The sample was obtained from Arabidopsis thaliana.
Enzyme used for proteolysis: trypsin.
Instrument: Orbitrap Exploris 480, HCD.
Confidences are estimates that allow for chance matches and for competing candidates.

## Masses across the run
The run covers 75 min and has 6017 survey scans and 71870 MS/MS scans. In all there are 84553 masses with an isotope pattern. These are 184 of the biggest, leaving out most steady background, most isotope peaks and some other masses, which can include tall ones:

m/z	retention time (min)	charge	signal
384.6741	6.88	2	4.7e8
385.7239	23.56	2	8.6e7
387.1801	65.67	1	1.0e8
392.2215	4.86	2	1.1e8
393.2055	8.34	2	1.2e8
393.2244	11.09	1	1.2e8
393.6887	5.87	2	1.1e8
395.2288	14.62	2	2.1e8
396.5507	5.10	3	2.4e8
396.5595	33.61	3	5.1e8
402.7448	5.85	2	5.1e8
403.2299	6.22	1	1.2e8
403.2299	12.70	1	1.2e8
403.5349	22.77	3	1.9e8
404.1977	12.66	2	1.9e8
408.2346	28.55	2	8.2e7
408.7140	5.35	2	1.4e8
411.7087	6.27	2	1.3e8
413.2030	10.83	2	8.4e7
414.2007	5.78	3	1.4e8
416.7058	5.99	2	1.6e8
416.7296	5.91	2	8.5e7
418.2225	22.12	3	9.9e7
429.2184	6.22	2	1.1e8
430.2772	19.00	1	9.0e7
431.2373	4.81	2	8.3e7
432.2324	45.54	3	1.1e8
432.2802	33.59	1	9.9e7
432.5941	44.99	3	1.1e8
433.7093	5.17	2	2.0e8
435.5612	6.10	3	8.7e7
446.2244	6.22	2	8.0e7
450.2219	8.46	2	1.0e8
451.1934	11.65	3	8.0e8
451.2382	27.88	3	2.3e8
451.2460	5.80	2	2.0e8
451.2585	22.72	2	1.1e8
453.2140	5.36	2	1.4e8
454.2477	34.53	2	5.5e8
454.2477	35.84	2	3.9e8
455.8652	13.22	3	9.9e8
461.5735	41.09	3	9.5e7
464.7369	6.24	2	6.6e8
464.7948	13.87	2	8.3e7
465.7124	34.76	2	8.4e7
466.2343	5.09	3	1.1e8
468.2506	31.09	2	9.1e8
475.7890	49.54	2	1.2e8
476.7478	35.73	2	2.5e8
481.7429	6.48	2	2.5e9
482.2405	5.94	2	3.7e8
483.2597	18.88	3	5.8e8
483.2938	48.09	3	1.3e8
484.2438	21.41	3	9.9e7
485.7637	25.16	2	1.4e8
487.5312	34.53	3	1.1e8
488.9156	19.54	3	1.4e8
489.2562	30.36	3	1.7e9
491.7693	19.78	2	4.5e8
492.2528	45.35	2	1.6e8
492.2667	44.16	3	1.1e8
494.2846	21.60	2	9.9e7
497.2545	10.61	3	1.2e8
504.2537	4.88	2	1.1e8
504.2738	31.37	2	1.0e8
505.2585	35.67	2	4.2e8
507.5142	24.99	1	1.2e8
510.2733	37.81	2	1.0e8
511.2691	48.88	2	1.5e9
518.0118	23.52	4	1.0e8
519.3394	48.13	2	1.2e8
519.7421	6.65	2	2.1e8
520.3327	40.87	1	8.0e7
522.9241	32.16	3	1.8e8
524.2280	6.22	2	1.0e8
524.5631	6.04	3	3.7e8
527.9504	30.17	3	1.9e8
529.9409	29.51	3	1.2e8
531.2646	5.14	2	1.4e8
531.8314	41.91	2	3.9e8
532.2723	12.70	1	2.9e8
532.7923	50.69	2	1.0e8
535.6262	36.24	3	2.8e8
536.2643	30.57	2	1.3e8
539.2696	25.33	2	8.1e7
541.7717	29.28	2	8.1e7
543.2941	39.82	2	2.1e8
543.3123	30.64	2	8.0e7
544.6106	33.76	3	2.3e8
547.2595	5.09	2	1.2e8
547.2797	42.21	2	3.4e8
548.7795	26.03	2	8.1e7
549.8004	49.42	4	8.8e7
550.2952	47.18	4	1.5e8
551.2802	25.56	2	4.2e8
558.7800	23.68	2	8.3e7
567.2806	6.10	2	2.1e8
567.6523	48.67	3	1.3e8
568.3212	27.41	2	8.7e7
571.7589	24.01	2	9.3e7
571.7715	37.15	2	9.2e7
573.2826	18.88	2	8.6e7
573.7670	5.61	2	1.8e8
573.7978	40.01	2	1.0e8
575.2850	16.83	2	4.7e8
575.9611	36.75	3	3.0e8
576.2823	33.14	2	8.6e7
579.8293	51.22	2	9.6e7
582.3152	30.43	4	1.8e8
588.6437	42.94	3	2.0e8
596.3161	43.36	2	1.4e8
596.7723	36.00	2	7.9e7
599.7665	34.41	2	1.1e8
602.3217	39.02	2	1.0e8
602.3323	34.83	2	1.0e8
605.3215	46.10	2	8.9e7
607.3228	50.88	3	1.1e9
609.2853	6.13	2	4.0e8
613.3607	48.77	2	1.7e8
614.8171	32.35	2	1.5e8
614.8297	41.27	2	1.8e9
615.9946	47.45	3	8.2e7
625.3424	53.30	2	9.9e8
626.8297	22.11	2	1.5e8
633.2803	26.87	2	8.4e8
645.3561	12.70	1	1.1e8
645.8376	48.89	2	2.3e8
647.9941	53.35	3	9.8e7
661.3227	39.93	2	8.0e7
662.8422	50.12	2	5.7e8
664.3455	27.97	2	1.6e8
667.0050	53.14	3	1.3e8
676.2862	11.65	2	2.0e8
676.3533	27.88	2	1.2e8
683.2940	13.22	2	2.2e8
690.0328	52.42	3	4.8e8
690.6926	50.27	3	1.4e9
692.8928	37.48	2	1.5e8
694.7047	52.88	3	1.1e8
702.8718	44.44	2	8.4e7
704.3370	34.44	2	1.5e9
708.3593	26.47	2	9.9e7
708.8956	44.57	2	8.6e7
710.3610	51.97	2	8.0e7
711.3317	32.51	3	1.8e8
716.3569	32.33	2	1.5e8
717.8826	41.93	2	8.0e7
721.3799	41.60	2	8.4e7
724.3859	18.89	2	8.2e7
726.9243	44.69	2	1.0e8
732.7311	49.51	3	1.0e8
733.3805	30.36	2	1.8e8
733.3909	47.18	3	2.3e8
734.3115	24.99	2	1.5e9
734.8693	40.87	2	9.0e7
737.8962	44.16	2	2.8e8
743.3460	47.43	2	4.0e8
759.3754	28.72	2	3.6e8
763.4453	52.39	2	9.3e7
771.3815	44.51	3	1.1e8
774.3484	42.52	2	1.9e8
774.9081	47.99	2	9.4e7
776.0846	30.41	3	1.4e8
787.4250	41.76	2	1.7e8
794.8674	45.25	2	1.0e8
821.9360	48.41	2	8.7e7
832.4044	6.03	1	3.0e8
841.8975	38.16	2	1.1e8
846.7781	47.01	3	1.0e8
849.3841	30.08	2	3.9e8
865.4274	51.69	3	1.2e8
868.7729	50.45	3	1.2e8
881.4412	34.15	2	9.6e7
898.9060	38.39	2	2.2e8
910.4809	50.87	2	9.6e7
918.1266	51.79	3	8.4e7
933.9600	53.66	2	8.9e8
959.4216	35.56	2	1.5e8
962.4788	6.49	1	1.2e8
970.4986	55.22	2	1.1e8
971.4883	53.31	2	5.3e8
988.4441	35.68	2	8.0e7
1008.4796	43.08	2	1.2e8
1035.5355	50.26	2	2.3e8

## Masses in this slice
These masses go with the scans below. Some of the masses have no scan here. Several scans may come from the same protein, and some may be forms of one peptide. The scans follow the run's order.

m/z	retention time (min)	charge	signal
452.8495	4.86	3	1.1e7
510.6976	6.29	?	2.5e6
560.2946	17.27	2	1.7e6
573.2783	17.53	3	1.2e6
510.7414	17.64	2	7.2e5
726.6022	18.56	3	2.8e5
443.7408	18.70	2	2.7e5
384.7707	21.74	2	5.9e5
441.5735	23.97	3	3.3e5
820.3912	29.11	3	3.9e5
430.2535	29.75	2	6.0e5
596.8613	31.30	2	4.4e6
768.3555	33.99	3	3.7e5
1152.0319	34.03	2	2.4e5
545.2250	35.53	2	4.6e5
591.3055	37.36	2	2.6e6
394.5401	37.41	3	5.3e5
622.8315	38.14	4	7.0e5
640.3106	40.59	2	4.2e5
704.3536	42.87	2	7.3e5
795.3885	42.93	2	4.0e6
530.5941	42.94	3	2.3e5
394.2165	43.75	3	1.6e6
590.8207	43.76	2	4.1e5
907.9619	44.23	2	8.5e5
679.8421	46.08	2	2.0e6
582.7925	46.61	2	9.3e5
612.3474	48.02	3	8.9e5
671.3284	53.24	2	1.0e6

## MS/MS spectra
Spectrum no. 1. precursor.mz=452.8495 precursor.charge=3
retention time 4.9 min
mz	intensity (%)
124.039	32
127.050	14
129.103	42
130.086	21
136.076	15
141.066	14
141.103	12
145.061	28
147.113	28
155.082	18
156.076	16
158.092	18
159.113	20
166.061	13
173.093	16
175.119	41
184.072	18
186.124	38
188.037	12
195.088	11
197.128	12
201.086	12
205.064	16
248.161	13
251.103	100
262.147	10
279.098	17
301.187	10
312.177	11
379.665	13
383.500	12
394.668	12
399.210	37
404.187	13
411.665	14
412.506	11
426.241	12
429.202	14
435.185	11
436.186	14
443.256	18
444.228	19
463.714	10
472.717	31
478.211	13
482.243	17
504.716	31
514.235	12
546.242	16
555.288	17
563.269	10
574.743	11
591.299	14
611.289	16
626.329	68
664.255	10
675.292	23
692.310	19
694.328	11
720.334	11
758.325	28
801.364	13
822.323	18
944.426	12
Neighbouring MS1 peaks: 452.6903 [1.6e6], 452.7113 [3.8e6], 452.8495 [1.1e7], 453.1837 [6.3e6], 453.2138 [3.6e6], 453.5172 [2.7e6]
Peptide matches:
* GSGM[Oxidation]SVM[Dioxidation]EMSHR | 45%
* GSGM[Oxidation]SVMEM[Dioxidation]SHR | 35%
The fragments leave the site open.
Fragment assignments (first sequence):
m/z 175.12: y1
m/z 399.21: y3
m/z 504.72: y8 2+
m/z 145.06: b2
m/z 158.09: y1-NH3
m/z 184.07: b3-H2O
m/z 822.32: y6
m/z 411.67: y6 2+
m/z 127.05: b2-H2O
m/z 312.18: y2

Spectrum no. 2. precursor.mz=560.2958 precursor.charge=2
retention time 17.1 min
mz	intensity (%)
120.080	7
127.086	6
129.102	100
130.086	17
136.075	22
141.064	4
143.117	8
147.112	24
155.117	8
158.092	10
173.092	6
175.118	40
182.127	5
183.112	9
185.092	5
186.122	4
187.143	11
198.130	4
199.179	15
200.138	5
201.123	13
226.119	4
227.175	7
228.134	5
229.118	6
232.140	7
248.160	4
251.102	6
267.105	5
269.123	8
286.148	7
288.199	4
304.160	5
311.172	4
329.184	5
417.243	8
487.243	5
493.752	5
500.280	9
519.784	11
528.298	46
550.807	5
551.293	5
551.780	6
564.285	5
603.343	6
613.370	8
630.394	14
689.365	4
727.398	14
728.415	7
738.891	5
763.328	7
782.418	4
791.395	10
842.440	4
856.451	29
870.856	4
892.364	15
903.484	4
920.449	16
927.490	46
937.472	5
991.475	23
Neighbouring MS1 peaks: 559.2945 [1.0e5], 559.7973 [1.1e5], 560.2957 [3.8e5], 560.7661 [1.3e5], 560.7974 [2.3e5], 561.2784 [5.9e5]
Peptide matches:
* KAENLM[Oxidation]LER | 99%
Fragment assignments:
m/z 927.49: y8-CH4SO
m/z 175.12: y1
m/z 856.45: y7-CH4SO
m/z 991.48: y8
m/z 920.45: y7
m/z 791.40: y6
m/z 158.09: y1-NH3
m/z 183.11: b2-NH3
m/z 500.28: y4-CH4SO
m/z 417.24: y3
m/z 286.15: y2-H2O
m/z 551.78: parent-NH3 2+
m/z 200.14: b2
m/z 551.29: parent-H2O 2+
m/z 304.16: y2
m/z 564.29: y4
m/z 487.24: y8-H2O 2+
m/z 329.18: b3
m/z 182.13: b2-H2O
m/z 311.17: b3-H2O

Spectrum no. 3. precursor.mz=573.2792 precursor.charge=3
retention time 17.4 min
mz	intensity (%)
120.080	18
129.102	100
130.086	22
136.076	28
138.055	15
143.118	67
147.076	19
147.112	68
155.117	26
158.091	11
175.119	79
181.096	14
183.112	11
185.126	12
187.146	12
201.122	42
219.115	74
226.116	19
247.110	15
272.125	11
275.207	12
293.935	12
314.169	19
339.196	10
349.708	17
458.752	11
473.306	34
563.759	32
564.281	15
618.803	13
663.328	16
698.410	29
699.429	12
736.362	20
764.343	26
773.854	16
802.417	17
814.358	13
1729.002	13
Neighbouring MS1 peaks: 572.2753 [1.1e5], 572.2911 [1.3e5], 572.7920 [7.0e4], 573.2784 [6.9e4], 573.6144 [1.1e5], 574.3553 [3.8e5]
Peptide matches:
* M[Oxidation]VPM[Oxidation]NNSDVPQPTKK | 90%
Fragment assignments:
m/z 129.10: y1-H2O
m/z 219.12: a2
m/z 147.11: y1
m/z 473.31: y4
m/z 698.41: y6
m/z 130.09: y1-NH3
m/z 736.36: y13 2+
m/z 349.71: y6 2+
m/z 247.11: b2
m/z 275.21: y2
m/z 183.11: b2-CH4SO

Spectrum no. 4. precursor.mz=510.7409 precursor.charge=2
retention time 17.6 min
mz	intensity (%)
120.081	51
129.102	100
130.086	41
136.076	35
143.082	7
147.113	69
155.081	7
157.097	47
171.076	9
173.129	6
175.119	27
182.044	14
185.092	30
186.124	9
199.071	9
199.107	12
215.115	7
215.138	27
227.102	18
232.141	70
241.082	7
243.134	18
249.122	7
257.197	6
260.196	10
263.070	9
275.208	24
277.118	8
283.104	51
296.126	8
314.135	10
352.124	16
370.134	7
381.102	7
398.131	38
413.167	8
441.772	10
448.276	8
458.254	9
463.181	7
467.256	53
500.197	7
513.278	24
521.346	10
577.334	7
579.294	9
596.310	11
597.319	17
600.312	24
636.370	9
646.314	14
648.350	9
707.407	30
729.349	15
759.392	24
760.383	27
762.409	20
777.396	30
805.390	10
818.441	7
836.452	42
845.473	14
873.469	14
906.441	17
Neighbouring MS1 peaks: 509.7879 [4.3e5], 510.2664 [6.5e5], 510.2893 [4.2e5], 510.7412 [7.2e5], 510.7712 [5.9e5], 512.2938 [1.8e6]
Peptide matches:
* GSFESPPSGR | 98%
Fragment assignments:
m/z 232.14: y2
m/z 120.08: imm(F)
m/z 175.12: y1
m/z 513.28: y5
m/z 600.31: y6
m/z 729.35: y7
m/z 215.12: y2-NH3

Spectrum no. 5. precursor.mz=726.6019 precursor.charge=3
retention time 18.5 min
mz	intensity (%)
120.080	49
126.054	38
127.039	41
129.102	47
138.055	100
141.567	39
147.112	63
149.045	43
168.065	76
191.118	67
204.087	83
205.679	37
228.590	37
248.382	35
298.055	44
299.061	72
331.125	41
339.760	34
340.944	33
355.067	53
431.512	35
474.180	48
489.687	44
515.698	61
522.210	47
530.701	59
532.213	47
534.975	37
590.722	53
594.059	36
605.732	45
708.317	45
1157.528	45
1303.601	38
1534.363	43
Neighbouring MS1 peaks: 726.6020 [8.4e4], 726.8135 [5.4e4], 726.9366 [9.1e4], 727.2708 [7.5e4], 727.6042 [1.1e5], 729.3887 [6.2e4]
Peptide matches: no peptide assigned

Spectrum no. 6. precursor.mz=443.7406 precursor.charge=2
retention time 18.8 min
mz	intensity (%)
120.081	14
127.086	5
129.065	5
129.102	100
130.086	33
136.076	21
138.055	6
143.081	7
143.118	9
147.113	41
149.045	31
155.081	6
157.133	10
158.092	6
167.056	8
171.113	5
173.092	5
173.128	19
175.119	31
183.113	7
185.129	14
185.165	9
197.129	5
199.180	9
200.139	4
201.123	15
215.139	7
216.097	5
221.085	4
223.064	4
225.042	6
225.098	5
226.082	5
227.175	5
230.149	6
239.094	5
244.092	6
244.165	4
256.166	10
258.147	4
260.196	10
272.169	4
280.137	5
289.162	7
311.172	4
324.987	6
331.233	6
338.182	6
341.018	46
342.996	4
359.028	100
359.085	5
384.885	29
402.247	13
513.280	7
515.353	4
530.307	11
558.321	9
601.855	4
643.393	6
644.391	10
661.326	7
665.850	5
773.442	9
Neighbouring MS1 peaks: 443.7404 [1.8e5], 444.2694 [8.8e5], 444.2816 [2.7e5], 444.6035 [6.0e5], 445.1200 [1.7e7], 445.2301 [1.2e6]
Peptide matches:
* ENIQLNR | 70%
* NELQQVR | 5%
Another sequence also explains some of the peaks.
Fragment assignments (first sequence):
m/z 175.12: y1
m/z 402.25: y3
m/z 530.31: y4
m/z 513.28: y4-NH3
m/z 289.16: y2
m/z 158.09: y1-NH3
m/z 244.09: b2
m/z 643.39: y5
m/z 226.08: b2-H2O
m/z 216.10: a2

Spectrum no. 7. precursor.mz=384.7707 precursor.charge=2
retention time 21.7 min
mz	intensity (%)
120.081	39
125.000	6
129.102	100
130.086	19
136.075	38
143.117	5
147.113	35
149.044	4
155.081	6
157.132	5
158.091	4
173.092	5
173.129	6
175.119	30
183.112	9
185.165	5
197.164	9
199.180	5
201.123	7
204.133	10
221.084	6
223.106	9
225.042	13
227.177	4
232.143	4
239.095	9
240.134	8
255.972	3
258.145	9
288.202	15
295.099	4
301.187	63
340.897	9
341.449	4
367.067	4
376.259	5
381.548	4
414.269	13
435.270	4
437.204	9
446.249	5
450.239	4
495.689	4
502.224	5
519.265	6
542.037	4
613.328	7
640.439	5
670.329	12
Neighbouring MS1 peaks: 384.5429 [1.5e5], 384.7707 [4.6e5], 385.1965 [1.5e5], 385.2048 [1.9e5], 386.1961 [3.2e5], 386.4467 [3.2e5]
Peptide matches:
* KLIIPGK | 95%
Fragment assignments:
m/z 129.10: y1-H2O
m/z 301.19: y3
m/z 147.11: y1
m/z 130.09: y1-NH3
m/z 414.27: y4
m/z 204.13: y2
m/z 640.44: y6
m/z 376.26: parent-NH3 2+

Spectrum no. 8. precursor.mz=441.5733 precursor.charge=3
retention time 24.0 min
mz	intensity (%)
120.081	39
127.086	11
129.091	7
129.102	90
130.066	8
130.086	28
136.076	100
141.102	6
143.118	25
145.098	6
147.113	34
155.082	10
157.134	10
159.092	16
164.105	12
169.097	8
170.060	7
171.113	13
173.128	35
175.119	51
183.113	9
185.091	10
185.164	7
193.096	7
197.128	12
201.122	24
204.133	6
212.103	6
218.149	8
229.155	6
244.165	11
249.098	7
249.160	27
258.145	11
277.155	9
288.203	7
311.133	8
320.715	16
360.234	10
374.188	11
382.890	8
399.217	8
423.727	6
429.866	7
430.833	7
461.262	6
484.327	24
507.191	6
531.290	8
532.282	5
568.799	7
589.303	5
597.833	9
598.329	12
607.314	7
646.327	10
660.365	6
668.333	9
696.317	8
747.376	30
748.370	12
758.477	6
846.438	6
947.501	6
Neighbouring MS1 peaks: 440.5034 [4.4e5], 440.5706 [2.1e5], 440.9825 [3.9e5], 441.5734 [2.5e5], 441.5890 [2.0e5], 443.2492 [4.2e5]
Peptide matches:
* YLVTVTGNDGKR | 99%
Fragment assignments:
m/z 136.08: imm(Y)
m/z 175.12: y1
m/z 747.38: y7
m/z 249.16: a2
m/z 374.19: y7 2+
m/z 258.15: internal VTG
m/z 360.23: y3
m/z 646.33: y6
m/z 277.16: b2
m/z 947.50: y9
m/z 423.73: y8 2+
m/z 846.44: y8
m/z 589.30: y5

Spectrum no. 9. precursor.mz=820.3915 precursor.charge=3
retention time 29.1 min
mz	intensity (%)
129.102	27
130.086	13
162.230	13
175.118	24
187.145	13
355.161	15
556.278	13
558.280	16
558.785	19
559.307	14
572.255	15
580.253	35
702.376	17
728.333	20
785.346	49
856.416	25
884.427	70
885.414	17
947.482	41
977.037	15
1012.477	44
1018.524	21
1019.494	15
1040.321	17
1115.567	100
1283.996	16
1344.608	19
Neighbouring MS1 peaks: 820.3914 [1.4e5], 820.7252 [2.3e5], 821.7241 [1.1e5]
Peptide matches:
* RDVAGGGDGVQM[Oxidation]ANPAGSTGGVNLDK | 90%
Fragment assignments:
m/z 1115.57: y12
m/z 884.43: b10
m/z 785.35: b9
m/z 1012.48: b11
m/z 947.48: y10
m/z 580.25: b12 2+
m/z 129.10: y1-H2O
m/z 1018.52: y11
m/z 728.33: b8
m/z 1344.61: b14
m/z 558.79: y12 2+ iso1
m/z 702.38: y7
m/z 558.28: y12 2+
m/z 130.09: y1-NH3
m/z 556.28: b6

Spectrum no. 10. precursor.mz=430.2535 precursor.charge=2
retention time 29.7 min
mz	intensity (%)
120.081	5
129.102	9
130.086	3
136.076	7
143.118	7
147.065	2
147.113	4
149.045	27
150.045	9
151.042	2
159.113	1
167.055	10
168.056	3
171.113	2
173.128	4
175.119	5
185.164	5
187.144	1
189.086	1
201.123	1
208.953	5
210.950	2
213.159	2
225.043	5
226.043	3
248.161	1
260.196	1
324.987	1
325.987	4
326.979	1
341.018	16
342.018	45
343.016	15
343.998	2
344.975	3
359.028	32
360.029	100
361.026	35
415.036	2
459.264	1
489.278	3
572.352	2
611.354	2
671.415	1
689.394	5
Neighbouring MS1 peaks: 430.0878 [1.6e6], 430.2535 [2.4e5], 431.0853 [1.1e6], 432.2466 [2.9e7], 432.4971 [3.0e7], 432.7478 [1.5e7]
Peptide matches:
* TSVLNGLR | 90%
Fragment assignments:
m/z 175.12: y1
m/z 572.35: y5
m/z 671.42: y6
m/z 189.09: b2
m/z 459.26: y4

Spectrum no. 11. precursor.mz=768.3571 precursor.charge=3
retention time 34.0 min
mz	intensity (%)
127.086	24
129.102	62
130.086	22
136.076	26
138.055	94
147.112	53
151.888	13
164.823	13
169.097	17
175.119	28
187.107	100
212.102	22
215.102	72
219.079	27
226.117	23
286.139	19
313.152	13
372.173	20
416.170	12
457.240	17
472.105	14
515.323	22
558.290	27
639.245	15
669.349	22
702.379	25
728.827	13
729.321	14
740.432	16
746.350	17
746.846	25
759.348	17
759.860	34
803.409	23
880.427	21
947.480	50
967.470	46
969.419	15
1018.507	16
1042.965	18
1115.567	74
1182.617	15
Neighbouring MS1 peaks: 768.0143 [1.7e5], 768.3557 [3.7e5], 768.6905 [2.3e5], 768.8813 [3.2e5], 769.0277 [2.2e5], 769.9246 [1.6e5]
Against scan 9, this peptide measures about 156.10 Da lighter. The peaks in common include scan 9's y7, y10, y11, y12 and y12 2+.
Peptide matches:
* DVAGGGDGVQM[Oxidation]ANPAGSTGGVNLDK | 90%
Fragment assignments:
m/z 187.11: a2
m/z 1115.57: y12
m/z 215.10: b2
m/z 129.10: y1-H2O
m/z 147.11: y1
m/z 947.48: y10
m/z 558.29: y12 2+
m/z 702.38: y7
m/z 226.12: internal PAG
m/z 130.09: y1-NH3
m/z 286.14: b3
m/z 1018.51: y11
m/z 313.15: internal PAGS

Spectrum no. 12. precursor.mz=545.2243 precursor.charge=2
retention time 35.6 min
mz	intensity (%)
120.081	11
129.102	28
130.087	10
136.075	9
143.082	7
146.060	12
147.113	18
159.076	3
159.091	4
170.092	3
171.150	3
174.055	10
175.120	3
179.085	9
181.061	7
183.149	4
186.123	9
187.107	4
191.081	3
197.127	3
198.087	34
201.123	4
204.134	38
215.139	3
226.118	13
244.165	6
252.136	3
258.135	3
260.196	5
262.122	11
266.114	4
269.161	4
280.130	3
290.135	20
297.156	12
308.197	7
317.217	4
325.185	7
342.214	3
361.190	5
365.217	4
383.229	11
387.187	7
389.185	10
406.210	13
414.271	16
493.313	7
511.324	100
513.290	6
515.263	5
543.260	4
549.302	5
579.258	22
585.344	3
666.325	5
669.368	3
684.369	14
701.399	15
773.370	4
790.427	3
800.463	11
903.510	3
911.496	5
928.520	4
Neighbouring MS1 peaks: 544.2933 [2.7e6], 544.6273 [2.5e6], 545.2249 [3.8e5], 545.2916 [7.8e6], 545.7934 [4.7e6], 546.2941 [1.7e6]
Peptide matches: not identified

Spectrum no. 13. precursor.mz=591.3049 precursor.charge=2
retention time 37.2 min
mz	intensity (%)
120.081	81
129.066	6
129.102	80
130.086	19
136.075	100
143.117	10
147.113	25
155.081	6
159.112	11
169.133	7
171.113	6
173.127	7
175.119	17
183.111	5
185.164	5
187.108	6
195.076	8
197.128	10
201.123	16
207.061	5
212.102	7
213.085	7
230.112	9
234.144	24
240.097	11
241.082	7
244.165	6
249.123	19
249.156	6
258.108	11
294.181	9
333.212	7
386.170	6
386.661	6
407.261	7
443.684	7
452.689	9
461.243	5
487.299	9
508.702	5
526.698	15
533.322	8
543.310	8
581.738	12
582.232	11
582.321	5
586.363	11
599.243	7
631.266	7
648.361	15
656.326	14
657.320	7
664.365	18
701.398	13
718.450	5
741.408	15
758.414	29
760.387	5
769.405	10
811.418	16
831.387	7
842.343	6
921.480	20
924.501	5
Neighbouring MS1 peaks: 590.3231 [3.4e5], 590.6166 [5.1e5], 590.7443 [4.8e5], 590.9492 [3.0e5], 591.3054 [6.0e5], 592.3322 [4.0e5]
Peptide matches:
* QELYDSLVSK | 99%
Fragment assignments:
m/z 136.08: imm(Y)
m/z 129.10: y1-H2O
m/z 147.11: y1
m/z 234.14: y2
m/z 130.09: y1-NH3
m/z 811.42: y7
m/z 648.36: y6
m/z 240.10: b2-H2O
m/z 258.11: b2
m/z 230.11: a2
m/z 831.39: b7-H2O
m/z 241.08: b2-NH3
m/z 631.27: b5-H2O
m/z 333.21: y3
m/z 924.50: y8

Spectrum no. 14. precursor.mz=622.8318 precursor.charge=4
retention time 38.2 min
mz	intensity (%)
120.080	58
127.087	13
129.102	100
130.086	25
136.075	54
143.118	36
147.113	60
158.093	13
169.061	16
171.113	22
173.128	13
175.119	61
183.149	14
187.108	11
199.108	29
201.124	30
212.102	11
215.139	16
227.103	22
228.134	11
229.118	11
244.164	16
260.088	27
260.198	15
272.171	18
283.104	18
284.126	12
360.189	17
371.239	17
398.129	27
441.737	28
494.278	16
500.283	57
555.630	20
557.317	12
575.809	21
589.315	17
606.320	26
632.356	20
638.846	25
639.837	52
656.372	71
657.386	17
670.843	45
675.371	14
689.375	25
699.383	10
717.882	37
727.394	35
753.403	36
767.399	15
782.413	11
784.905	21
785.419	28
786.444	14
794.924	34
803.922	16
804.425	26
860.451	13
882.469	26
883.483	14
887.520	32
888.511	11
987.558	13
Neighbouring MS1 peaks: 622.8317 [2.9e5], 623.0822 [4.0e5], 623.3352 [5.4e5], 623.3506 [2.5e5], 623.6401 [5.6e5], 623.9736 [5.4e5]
Peptide matches:
* LQQRPNLHYQVGATPEGVEVPR | 99%
Fragment assignments:
m/z 656.37: y6
m/z 175.12: y1
m/z 500.28: y4
m/z 136.08: imm(Y)
m/z 639.84: b10 2+
m/z 717.88: b12 2+
m/z 753.40: b13 2+
m/z 794.92: b14-H2O 2+
m/z 785.42: y7
m/z 441.74: y8 2+
m/z 882.47: y8
m/z 804.43: b14 2+ iso1
m/z 689.38: b11 2+
m/z 575.81: b9 2+
m/z 272.17: y2
m/z 371.24: y3
m/z 803.92: b14 2+
m/z 494.28: b8 2+
m/z 767.40: y7-H2O
m/z 158.09: y1-NH3
m/z 987.56: b8
m/z 284.13: internal PEG
m/z 228.13: internal VGA

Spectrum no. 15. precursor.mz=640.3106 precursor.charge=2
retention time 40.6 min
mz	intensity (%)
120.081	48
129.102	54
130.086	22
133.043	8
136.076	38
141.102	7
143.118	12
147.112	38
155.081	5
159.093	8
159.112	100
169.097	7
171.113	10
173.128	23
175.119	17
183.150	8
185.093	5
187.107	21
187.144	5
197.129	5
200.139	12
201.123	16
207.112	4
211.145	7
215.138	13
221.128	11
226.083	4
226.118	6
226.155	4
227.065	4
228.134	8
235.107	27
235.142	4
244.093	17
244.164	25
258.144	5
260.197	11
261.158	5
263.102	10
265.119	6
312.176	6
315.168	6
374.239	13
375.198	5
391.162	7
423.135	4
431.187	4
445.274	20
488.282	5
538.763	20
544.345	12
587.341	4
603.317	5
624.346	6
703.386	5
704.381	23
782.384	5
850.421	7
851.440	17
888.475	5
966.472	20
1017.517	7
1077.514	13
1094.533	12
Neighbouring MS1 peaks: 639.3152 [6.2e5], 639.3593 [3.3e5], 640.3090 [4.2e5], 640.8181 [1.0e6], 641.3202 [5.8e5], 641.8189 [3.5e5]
Peptide matches:
* DFESDVVLGGNK | 99%
Fragment assignments:
m/z 129.10: y1-H2O
m/z 120.08: imm(F)
m/z 147.11: y1
m/z 235.11: a2
m/z 130.09: y1-NH3
m/z 263.10: b2
m/z 228.13: internal LGG
m/z 1017.52: y10
m/z 888.48: y9
m/z 261.16: y2
m/z 488.28: y5
m/z 375.20: y4

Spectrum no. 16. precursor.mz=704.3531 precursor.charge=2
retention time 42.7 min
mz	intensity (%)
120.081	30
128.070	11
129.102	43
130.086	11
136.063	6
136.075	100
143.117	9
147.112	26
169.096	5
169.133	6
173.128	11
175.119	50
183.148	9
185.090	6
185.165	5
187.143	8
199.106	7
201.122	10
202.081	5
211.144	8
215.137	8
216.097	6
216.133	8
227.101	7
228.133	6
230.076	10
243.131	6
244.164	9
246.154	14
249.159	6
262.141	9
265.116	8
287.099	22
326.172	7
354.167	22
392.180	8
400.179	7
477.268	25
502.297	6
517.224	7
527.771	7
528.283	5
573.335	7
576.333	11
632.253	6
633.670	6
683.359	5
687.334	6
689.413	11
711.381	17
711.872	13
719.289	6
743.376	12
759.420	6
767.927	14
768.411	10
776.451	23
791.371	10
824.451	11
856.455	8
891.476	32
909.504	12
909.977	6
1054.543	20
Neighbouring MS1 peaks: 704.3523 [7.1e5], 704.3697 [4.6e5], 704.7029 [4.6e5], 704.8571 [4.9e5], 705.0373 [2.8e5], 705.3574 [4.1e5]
Peptide matches:
* [Gln->pyro-Glu]-QELYDSLVSKDK | 99%
Fragment assignments:
m/z 136.08: imm(Y)
m/z 129.10: y1-H2O
m/z 891.48: y8
m/z 147.11: y1
m/z 477.27: y4
m/z 776.45: y7
m/z 354.17: b3
m/z 1054.54: y9
m/z 576.33: y5
m/z 689.41: y6
m/z 130.09: y1-NH3
m/z 262.14: y2
m/z 392.18: internal LYD
m/z 326.17: a3
m/z 527.77: y9 2+
m/z 517.22: b4
m/z 759.42: y7-NH3
m/z 719.29: b6
m/z 632.25: b5

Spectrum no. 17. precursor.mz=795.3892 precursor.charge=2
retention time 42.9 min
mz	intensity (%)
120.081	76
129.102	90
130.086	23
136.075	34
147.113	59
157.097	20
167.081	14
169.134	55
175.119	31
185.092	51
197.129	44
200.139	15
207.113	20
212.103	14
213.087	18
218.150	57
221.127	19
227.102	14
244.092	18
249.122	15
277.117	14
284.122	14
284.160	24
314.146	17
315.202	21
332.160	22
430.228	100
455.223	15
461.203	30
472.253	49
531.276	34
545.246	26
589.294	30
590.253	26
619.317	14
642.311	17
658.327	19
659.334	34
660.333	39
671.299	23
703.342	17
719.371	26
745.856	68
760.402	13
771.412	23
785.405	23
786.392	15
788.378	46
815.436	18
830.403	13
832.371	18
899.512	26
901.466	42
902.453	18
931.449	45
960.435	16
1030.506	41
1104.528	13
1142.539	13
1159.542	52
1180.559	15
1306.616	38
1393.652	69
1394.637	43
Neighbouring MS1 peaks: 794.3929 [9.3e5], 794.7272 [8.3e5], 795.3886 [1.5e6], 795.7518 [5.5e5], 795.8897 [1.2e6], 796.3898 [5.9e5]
Peptide matches:
* VPSFEELEQTPDAK | 99%
Fragment assignments:
m/z 430.23: y4
m/z 129.10: y1-H2O
m/z 120.08: imm(F)
m/z 1393.65: y12
m/z 745.86: y13 2+
m/z 147.11: y1
m/z 218.15: y2
m/z 169.13: a2
m/z 1159.54: y10
m/z 185.09: internal PS
m/z 788.38: y7
m/z 931.45: b8
m/z 197.13: b2
m/z 901.47: y8
m/z 1030.51: y9
m/z 1306.62: y11
m/z 531.28: y5
m/z 659.33: y6
m/z 461.20: internal PSFE
m/z 284.16: b3
m/z 130.09: y1-NH3
m/z 671.30: b6-H2O
m/z 332.16: internal PSF
m/z 157.10: internal PS-CO
m/z 213.09: internal PD
m/z 642.31: y6-NH3
m/z 200.14: y2-H2O
m/z 786.39: parent-H2O 2+
m/z 249.12: internal FE-CO
m/z 284.12: internal PDA
m/z 277.12: internal FE
m/z 167.08: internal PS-H2O
m/z 1142.54: b10-H2O

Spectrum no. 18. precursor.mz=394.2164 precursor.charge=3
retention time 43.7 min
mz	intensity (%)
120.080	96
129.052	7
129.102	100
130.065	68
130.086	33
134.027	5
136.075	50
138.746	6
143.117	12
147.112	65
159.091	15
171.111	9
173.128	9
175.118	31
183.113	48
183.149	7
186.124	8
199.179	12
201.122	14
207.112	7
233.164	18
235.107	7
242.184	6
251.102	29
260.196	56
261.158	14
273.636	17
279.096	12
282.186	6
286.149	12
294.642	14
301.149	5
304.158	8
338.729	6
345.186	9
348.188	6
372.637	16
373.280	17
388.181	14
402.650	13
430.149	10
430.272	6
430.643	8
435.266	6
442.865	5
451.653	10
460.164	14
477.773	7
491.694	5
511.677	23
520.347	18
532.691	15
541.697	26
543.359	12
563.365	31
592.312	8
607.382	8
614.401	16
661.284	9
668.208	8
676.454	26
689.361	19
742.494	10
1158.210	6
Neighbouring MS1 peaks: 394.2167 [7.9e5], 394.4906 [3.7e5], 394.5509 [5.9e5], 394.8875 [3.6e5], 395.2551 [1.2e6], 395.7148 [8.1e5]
Peptide matches:
* SGKDWSFILK | 99%
Fragment assignments:
m/z 129.10: y1-H2O
m/z 120.08: imm(F)
m/z 147.11: y1
m/z 260.20: y2
m/z 130.09: y1-NH3
m/z 520.35: y4
m/z 373.28: y3
m/z 159.09: imm(W)
m/z 388.18: b4
m/z 607.38: y5
m/z 348.19: internal SFI
m/z 242.18: y2-H2O
m/z 301.15: internal GKD

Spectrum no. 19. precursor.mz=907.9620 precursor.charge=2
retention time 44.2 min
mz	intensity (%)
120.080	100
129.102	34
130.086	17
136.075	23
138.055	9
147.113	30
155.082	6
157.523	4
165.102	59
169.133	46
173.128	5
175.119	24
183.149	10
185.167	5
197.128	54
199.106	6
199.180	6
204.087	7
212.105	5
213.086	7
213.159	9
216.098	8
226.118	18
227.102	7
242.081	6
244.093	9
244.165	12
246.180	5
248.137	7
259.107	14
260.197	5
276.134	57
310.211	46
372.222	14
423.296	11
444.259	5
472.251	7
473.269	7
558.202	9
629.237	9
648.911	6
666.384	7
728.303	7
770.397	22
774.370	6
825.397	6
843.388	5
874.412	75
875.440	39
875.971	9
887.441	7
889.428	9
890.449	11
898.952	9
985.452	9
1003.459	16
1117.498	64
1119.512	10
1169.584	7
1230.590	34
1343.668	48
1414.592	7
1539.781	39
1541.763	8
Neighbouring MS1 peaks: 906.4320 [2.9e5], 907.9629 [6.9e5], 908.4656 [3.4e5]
Peptide matches:
* FQPVLINEPSEEDAVK | 99%
Fragment assignments:
m/z 120.08: imm(F)
m/z 874.41: y8
m/z 1117.50: y10
m/z 276.13: b2
m/z 197.13: internal PV
m/z 1343.67: y12
m/z 169.13: internal PV-CO
m/z 310.21: internal PVL
m/z 1539.78: y14
m/z 1230.59: y11
m/z 129.10: y1-H2O
m/z 147.11: y1
m/z 770.40: y14 2+
m/z 226.12: internal QP
m/z 130.09: y1-NH3
m/z 1003.46: y9
m/z 259.11: b2-NH3
m/z 423.30: internal PVLI
m/z 213.16: internal VL
m/z 629.24: internal PSEEDA
m/z 244.09: internal NE
m/z 898.95: parent-H2O 2+
m/z 985.45: y9-H2O
m/z 558.20: internal PSEED
m/z 216.10: internal NE-CO
m/z 666.38: internal PVLINE
m/z 248.14: a2
m/z 472.25: b4
m/z 227.10: internal EP
m/z 199.11: internal EP-CO
m/z 246.18: y2
m/z 444.26: a4

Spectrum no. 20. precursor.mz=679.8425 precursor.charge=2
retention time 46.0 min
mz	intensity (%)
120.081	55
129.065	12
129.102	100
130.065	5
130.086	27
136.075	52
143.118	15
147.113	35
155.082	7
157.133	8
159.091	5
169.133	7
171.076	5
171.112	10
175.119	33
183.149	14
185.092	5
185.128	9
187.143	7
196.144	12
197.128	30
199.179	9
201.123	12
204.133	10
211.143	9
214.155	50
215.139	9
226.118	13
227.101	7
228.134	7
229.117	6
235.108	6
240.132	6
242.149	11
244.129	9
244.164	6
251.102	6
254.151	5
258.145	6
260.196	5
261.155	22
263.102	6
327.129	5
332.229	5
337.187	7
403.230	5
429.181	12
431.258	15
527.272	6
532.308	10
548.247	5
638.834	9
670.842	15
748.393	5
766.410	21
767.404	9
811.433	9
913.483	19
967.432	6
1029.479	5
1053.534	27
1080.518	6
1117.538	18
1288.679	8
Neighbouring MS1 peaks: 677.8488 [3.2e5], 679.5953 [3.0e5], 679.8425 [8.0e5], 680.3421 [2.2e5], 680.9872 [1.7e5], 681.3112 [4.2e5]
Peptide matches:
* QIGM[Oxidation]FSFTGLNK | 99%
Fragment assignments:
m/z 129.10: y1-H2O
m/z 120.08: imm(F)
m/z 214.16: a2
m/z 147.11: y1
m/z 1053.53: y10-CH4SO
m/z 130.09: y1-NH3
m/z 261.16: y2
m/z 766.41: y7
m/z 913.48: y8
m/z 1117.54: y10
m/z 670.84: parent-H2O 2+
m/z 431.26: y4
m/z 429.18: b4-NH3
m/z 242.15: b2
m/z 532.31: y5
m/z 244.13: y2-NH3
m/z 967.43: b9-H2O
m/z 1080.52: b10-H2O
m/z 748.39: y7-H2O

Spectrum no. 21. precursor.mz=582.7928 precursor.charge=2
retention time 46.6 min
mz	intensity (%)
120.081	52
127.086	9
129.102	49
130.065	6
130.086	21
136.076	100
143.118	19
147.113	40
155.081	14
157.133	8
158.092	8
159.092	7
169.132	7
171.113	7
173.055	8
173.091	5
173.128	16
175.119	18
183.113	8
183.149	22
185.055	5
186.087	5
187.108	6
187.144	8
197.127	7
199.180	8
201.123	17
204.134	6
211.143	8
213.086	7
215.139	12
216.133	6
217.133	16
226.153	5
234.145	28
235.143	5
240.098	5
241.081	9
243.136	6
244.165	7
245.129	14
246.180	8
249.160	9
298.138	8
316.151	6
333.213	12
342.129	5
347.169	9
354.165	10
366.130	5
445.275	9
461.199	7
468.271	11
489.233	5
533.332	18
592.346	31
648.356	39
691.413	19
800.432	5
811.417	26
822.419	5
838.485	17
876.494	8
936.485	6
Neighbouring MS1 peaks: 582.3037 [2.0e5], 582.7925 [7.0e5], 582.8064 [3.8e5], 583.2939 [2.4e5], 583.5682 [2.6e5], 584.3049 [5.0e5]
Against scan 13, the neutral mass is about 17.02 Da lighter. Shared peaks include scan 13's y1, y2, y3, y6 and y7. Moved by the same mass: that scan's b2 to 241.08.
Peptide matches:
* [Gln->pyro-Glu]-QELYDSLVSK | 99%
Fragment assignments:
m/z 136.08: imm(Y)
m/z 129.10: y1-H2O
m/z 147.11: y1
m/z 648.36: y6
m/z 234.15: y2
m/z 811.42: y7
m/z 130.09: y1-NH3
m/z 533.33: y5
m/z 333.21: y3
m/z 354.17: b3
m/z 241.08: b2
m/z 298.14: internal DSL-H2O
m/z 213.09: a2
m/z 216.13: y2-H2O
m/z 316.15: internal DSL
m/z 366.13: internal YDS
Likely interfering peptide: DGGPFVFAQVK (2+, m/z 582.81): b2 173.06, y2 246.18, y4 445.28, y5 592.35, y6 691.41, y7 838.49

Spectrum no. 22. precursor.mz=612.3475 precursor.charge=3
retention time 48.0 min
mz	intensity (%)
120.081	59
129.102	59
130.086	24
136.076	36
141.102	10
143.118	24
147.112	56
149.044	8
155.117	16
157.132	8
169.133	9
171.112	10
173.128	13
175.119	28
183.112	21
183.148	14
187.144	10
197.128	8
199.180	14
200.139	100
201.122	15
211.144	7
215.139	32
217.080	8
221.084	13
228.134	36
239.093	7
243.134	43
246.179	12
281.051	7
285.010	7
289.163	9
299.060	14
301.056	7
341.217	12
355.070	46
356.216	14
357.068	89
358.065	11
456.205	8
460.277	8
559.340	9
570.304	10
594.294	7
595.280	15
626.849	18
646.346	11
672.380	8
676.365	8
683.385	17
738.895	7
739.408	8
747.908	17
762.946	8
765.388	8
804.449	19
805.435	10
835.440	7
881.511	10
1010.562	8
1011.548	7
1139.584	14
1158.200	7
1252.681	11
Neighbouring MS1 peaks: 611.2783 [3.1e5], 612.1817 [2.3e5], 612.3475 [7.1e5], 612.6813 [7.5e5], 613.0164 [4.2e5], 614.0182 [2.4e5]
Peptide matches:
* NLIEILEEGHKVDVVK | 99%
Fragment assignments:
m/z 200.14: a2
m/z 129.10: y1-H2O
m/z 147.11: y1
m/z 228.13: b2
m/z 130.09: y1-NH3
m/z 804.45: y14 2+
m/z 626.85: y11 2+
m/z 747.91: y13 2+
m/z 683.39: y12 2+
m/z 356.22: internal LIE
m/z 1139.58: y10
m/z 173.13: y3 2+
m/z 341.22: b3
m/z 246.18: y2
m/z 1252.68: y11
m/z 570.30: y10 2+
m/z 881.51: y8
m/z 559.34: y5
m/z 739.41: y13-NH3 2+
m/z 1010.56: y9
m/z 460.28: y4
m/z 1011.55: b9
m/z 738.90: y13-H2O 2+

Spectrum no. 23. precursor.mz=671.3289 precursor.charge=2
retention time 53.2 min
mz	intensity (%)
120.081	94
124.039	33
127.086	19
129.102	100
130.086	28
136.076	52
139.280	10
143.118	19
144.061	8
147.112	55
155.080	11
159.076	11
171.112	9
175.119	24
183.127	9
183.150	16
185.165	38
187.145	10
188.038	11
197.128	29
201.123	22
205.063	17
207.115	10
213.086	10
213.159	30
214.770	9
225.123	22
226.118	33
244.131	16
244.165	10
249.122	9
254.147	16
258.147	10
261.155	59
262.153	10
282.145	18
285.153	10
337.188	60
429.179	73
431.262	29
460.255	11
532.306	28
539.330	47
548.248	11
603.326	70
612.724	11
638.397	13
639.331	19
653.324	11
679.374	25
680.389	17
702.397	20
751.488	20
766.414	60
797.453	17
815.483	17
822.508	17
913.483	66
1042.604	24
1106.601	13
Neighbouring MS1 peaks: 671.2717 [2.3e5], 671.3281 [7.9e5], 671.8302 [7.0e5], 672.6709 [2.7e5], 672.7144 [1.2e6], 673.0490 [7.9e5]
Against scan 20, the neutral mass is about 17.03 Da lighter. The peaks in common include that scan's y1, y2, y4, y5, y7 and y8. Shifted by that mass: that scan's b2 to 225.12.
Peptide matches:
* [Gln->pyro-Glu]-QIGM[Oxidation]FSFTGLNK | 99%
Fragment assignments:
m/z 129.10: y1-H2O
m/z 120.08: imm(F)
m/z 429.18: b4
m/z 913.48: y8
m/z 766.41: y7
m/z 261.16: y2
m/z 147.11: y1
m/z 431.26: y4
m/z 197.13: a2
m/z 130.09: y1-NH3
m/z 532.31: y5
m/z 679.37: y6
m/z 225.12: b2
m/z 639.33: parent-CH4SO 2+
m/z 282.15: b3
m/z 244.13: y2-NH3
m/z 254.15: a3
m/z 285.15: internal GLN
m/z 207.12: b2-H2O

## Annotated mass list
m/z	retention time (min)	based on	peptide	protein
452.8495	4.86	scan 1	GSGM[Oxidation]SVM[Dioxidation]EMSHR (site uncertain)	PSAT1 (or a close relative)
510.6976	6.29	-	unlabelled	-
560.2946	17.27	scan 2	KAENLM[Oxidation]LER	ASP5
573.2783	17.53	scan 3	M[Oxidation]VPM[Oxidation]NNSDVPQPTKK	BSL1
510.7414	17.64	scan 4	GSFESPPSGR	CLPD
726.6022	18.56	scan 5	unlabelled	-
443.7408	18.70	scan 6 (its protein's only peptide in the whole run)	ENIQLNR (uncertain)	50S ribosomal protein L20 (A0A178WF80), if the peptide is right (rests on one peptide)
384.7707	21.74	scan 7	KLIIPGK	CYSC1
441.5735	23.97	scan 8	YLVTVTGNDGKR	BSL1
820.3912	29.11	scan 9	RDVAGGGDGVQM[Oxidation]ANPAGSTGGVNLDK	SYP121
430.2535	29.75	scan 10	TSVLNGLR	SYP121
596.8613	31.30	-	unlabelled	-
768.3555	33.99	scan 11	DVAGGGDGVQM[Oxidation]ANPAGSTGGVNLDK	SYP121
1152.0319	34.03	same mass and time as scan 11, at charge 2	DVAGGGDGVQM[Oxidation]ANPAGSTGGVNLDK	SYP121
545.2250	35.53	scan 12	unlabelled	-
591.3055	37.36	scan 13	QELYDSLVSK	ASP5
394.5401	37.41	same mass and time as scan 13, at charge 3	QELYDSLVSK	ASP5
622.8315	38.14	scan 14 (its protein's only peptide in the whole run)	LQQRPNLHYQVGATPEGVEVPR	2-oxoglutarate (2OG) and Fe(II)-dependent oxygenase superfamily protein (A0A5S9YC64) (rests on one peptide)
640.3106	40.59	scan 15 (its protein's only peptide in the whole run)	DFESDVVLGGNK	CRSP (rests on one peptide)
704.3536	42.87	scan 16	[Gln->pyro-Glu]-QELYDSLVSKDK	ASP5
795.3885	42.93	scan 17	VPSFEELEQTPDAK	PSAT1
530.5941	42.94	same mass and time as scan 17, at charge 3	VPSFEELEQTPDAK	PSAT1
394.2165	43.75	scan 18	SGKDWSFILK	ASP5
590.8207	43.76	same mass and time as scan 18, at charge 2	SGKDWSFILK	ASP5
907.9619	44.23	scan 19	FQPVLINEPSEEDAVK	CLPD
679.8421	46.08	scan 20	QIGM[Oxidation]FSFTGLNK	ASP5
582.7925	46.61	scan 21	[Gln->pyro-Glu]-QELYDSLVSK	ASP5
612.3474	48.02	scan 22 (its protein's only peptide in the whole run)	NLIEILEEGHKVDVVK	MOCS2 (rests on one peptide)
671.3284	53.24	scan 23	[Gln->pyro-Glu]-QIGM[Oxidation]FSFTGLNK	ASP5

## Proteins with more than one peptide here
- Scans 1 and 17: 2 peptides of Phosphoserine aminotransferase 1, chloroplastic (PSAT1, Q96255). These scans cover residues 100-111 and 199-212 of its 430 residues. 1 of the peptides could also come from a close relative.
- Scans 2, 13, 16, 18, 20, 21 and 23: 5 peptides of Aspartate aminotransferase, chloroplastic (ASP5, P46248). These scans cover residues 102-110 and 375-408 of its 453 residues.
- Scans 3 and 8: 2 peptides of Serine/threonine-protein phosphatase BSL1 (BSL1, Q8L7U5). These scans cover residues 164-175 and 502-516 of its 881 residues.
- Scans 4 and 19: 2 peptides of Chaperone protein ClpD, chloroplastic (CLPD, P42762). These scans cover residues 247-256 and 447-462 of its 945 residues.
- Scans 9, 10 and 11: 3 peptides of Syntaxin-121 (SYP121, Q9ZSD4). These scans cover residues 21-46 and 136-143 of its 346 residues.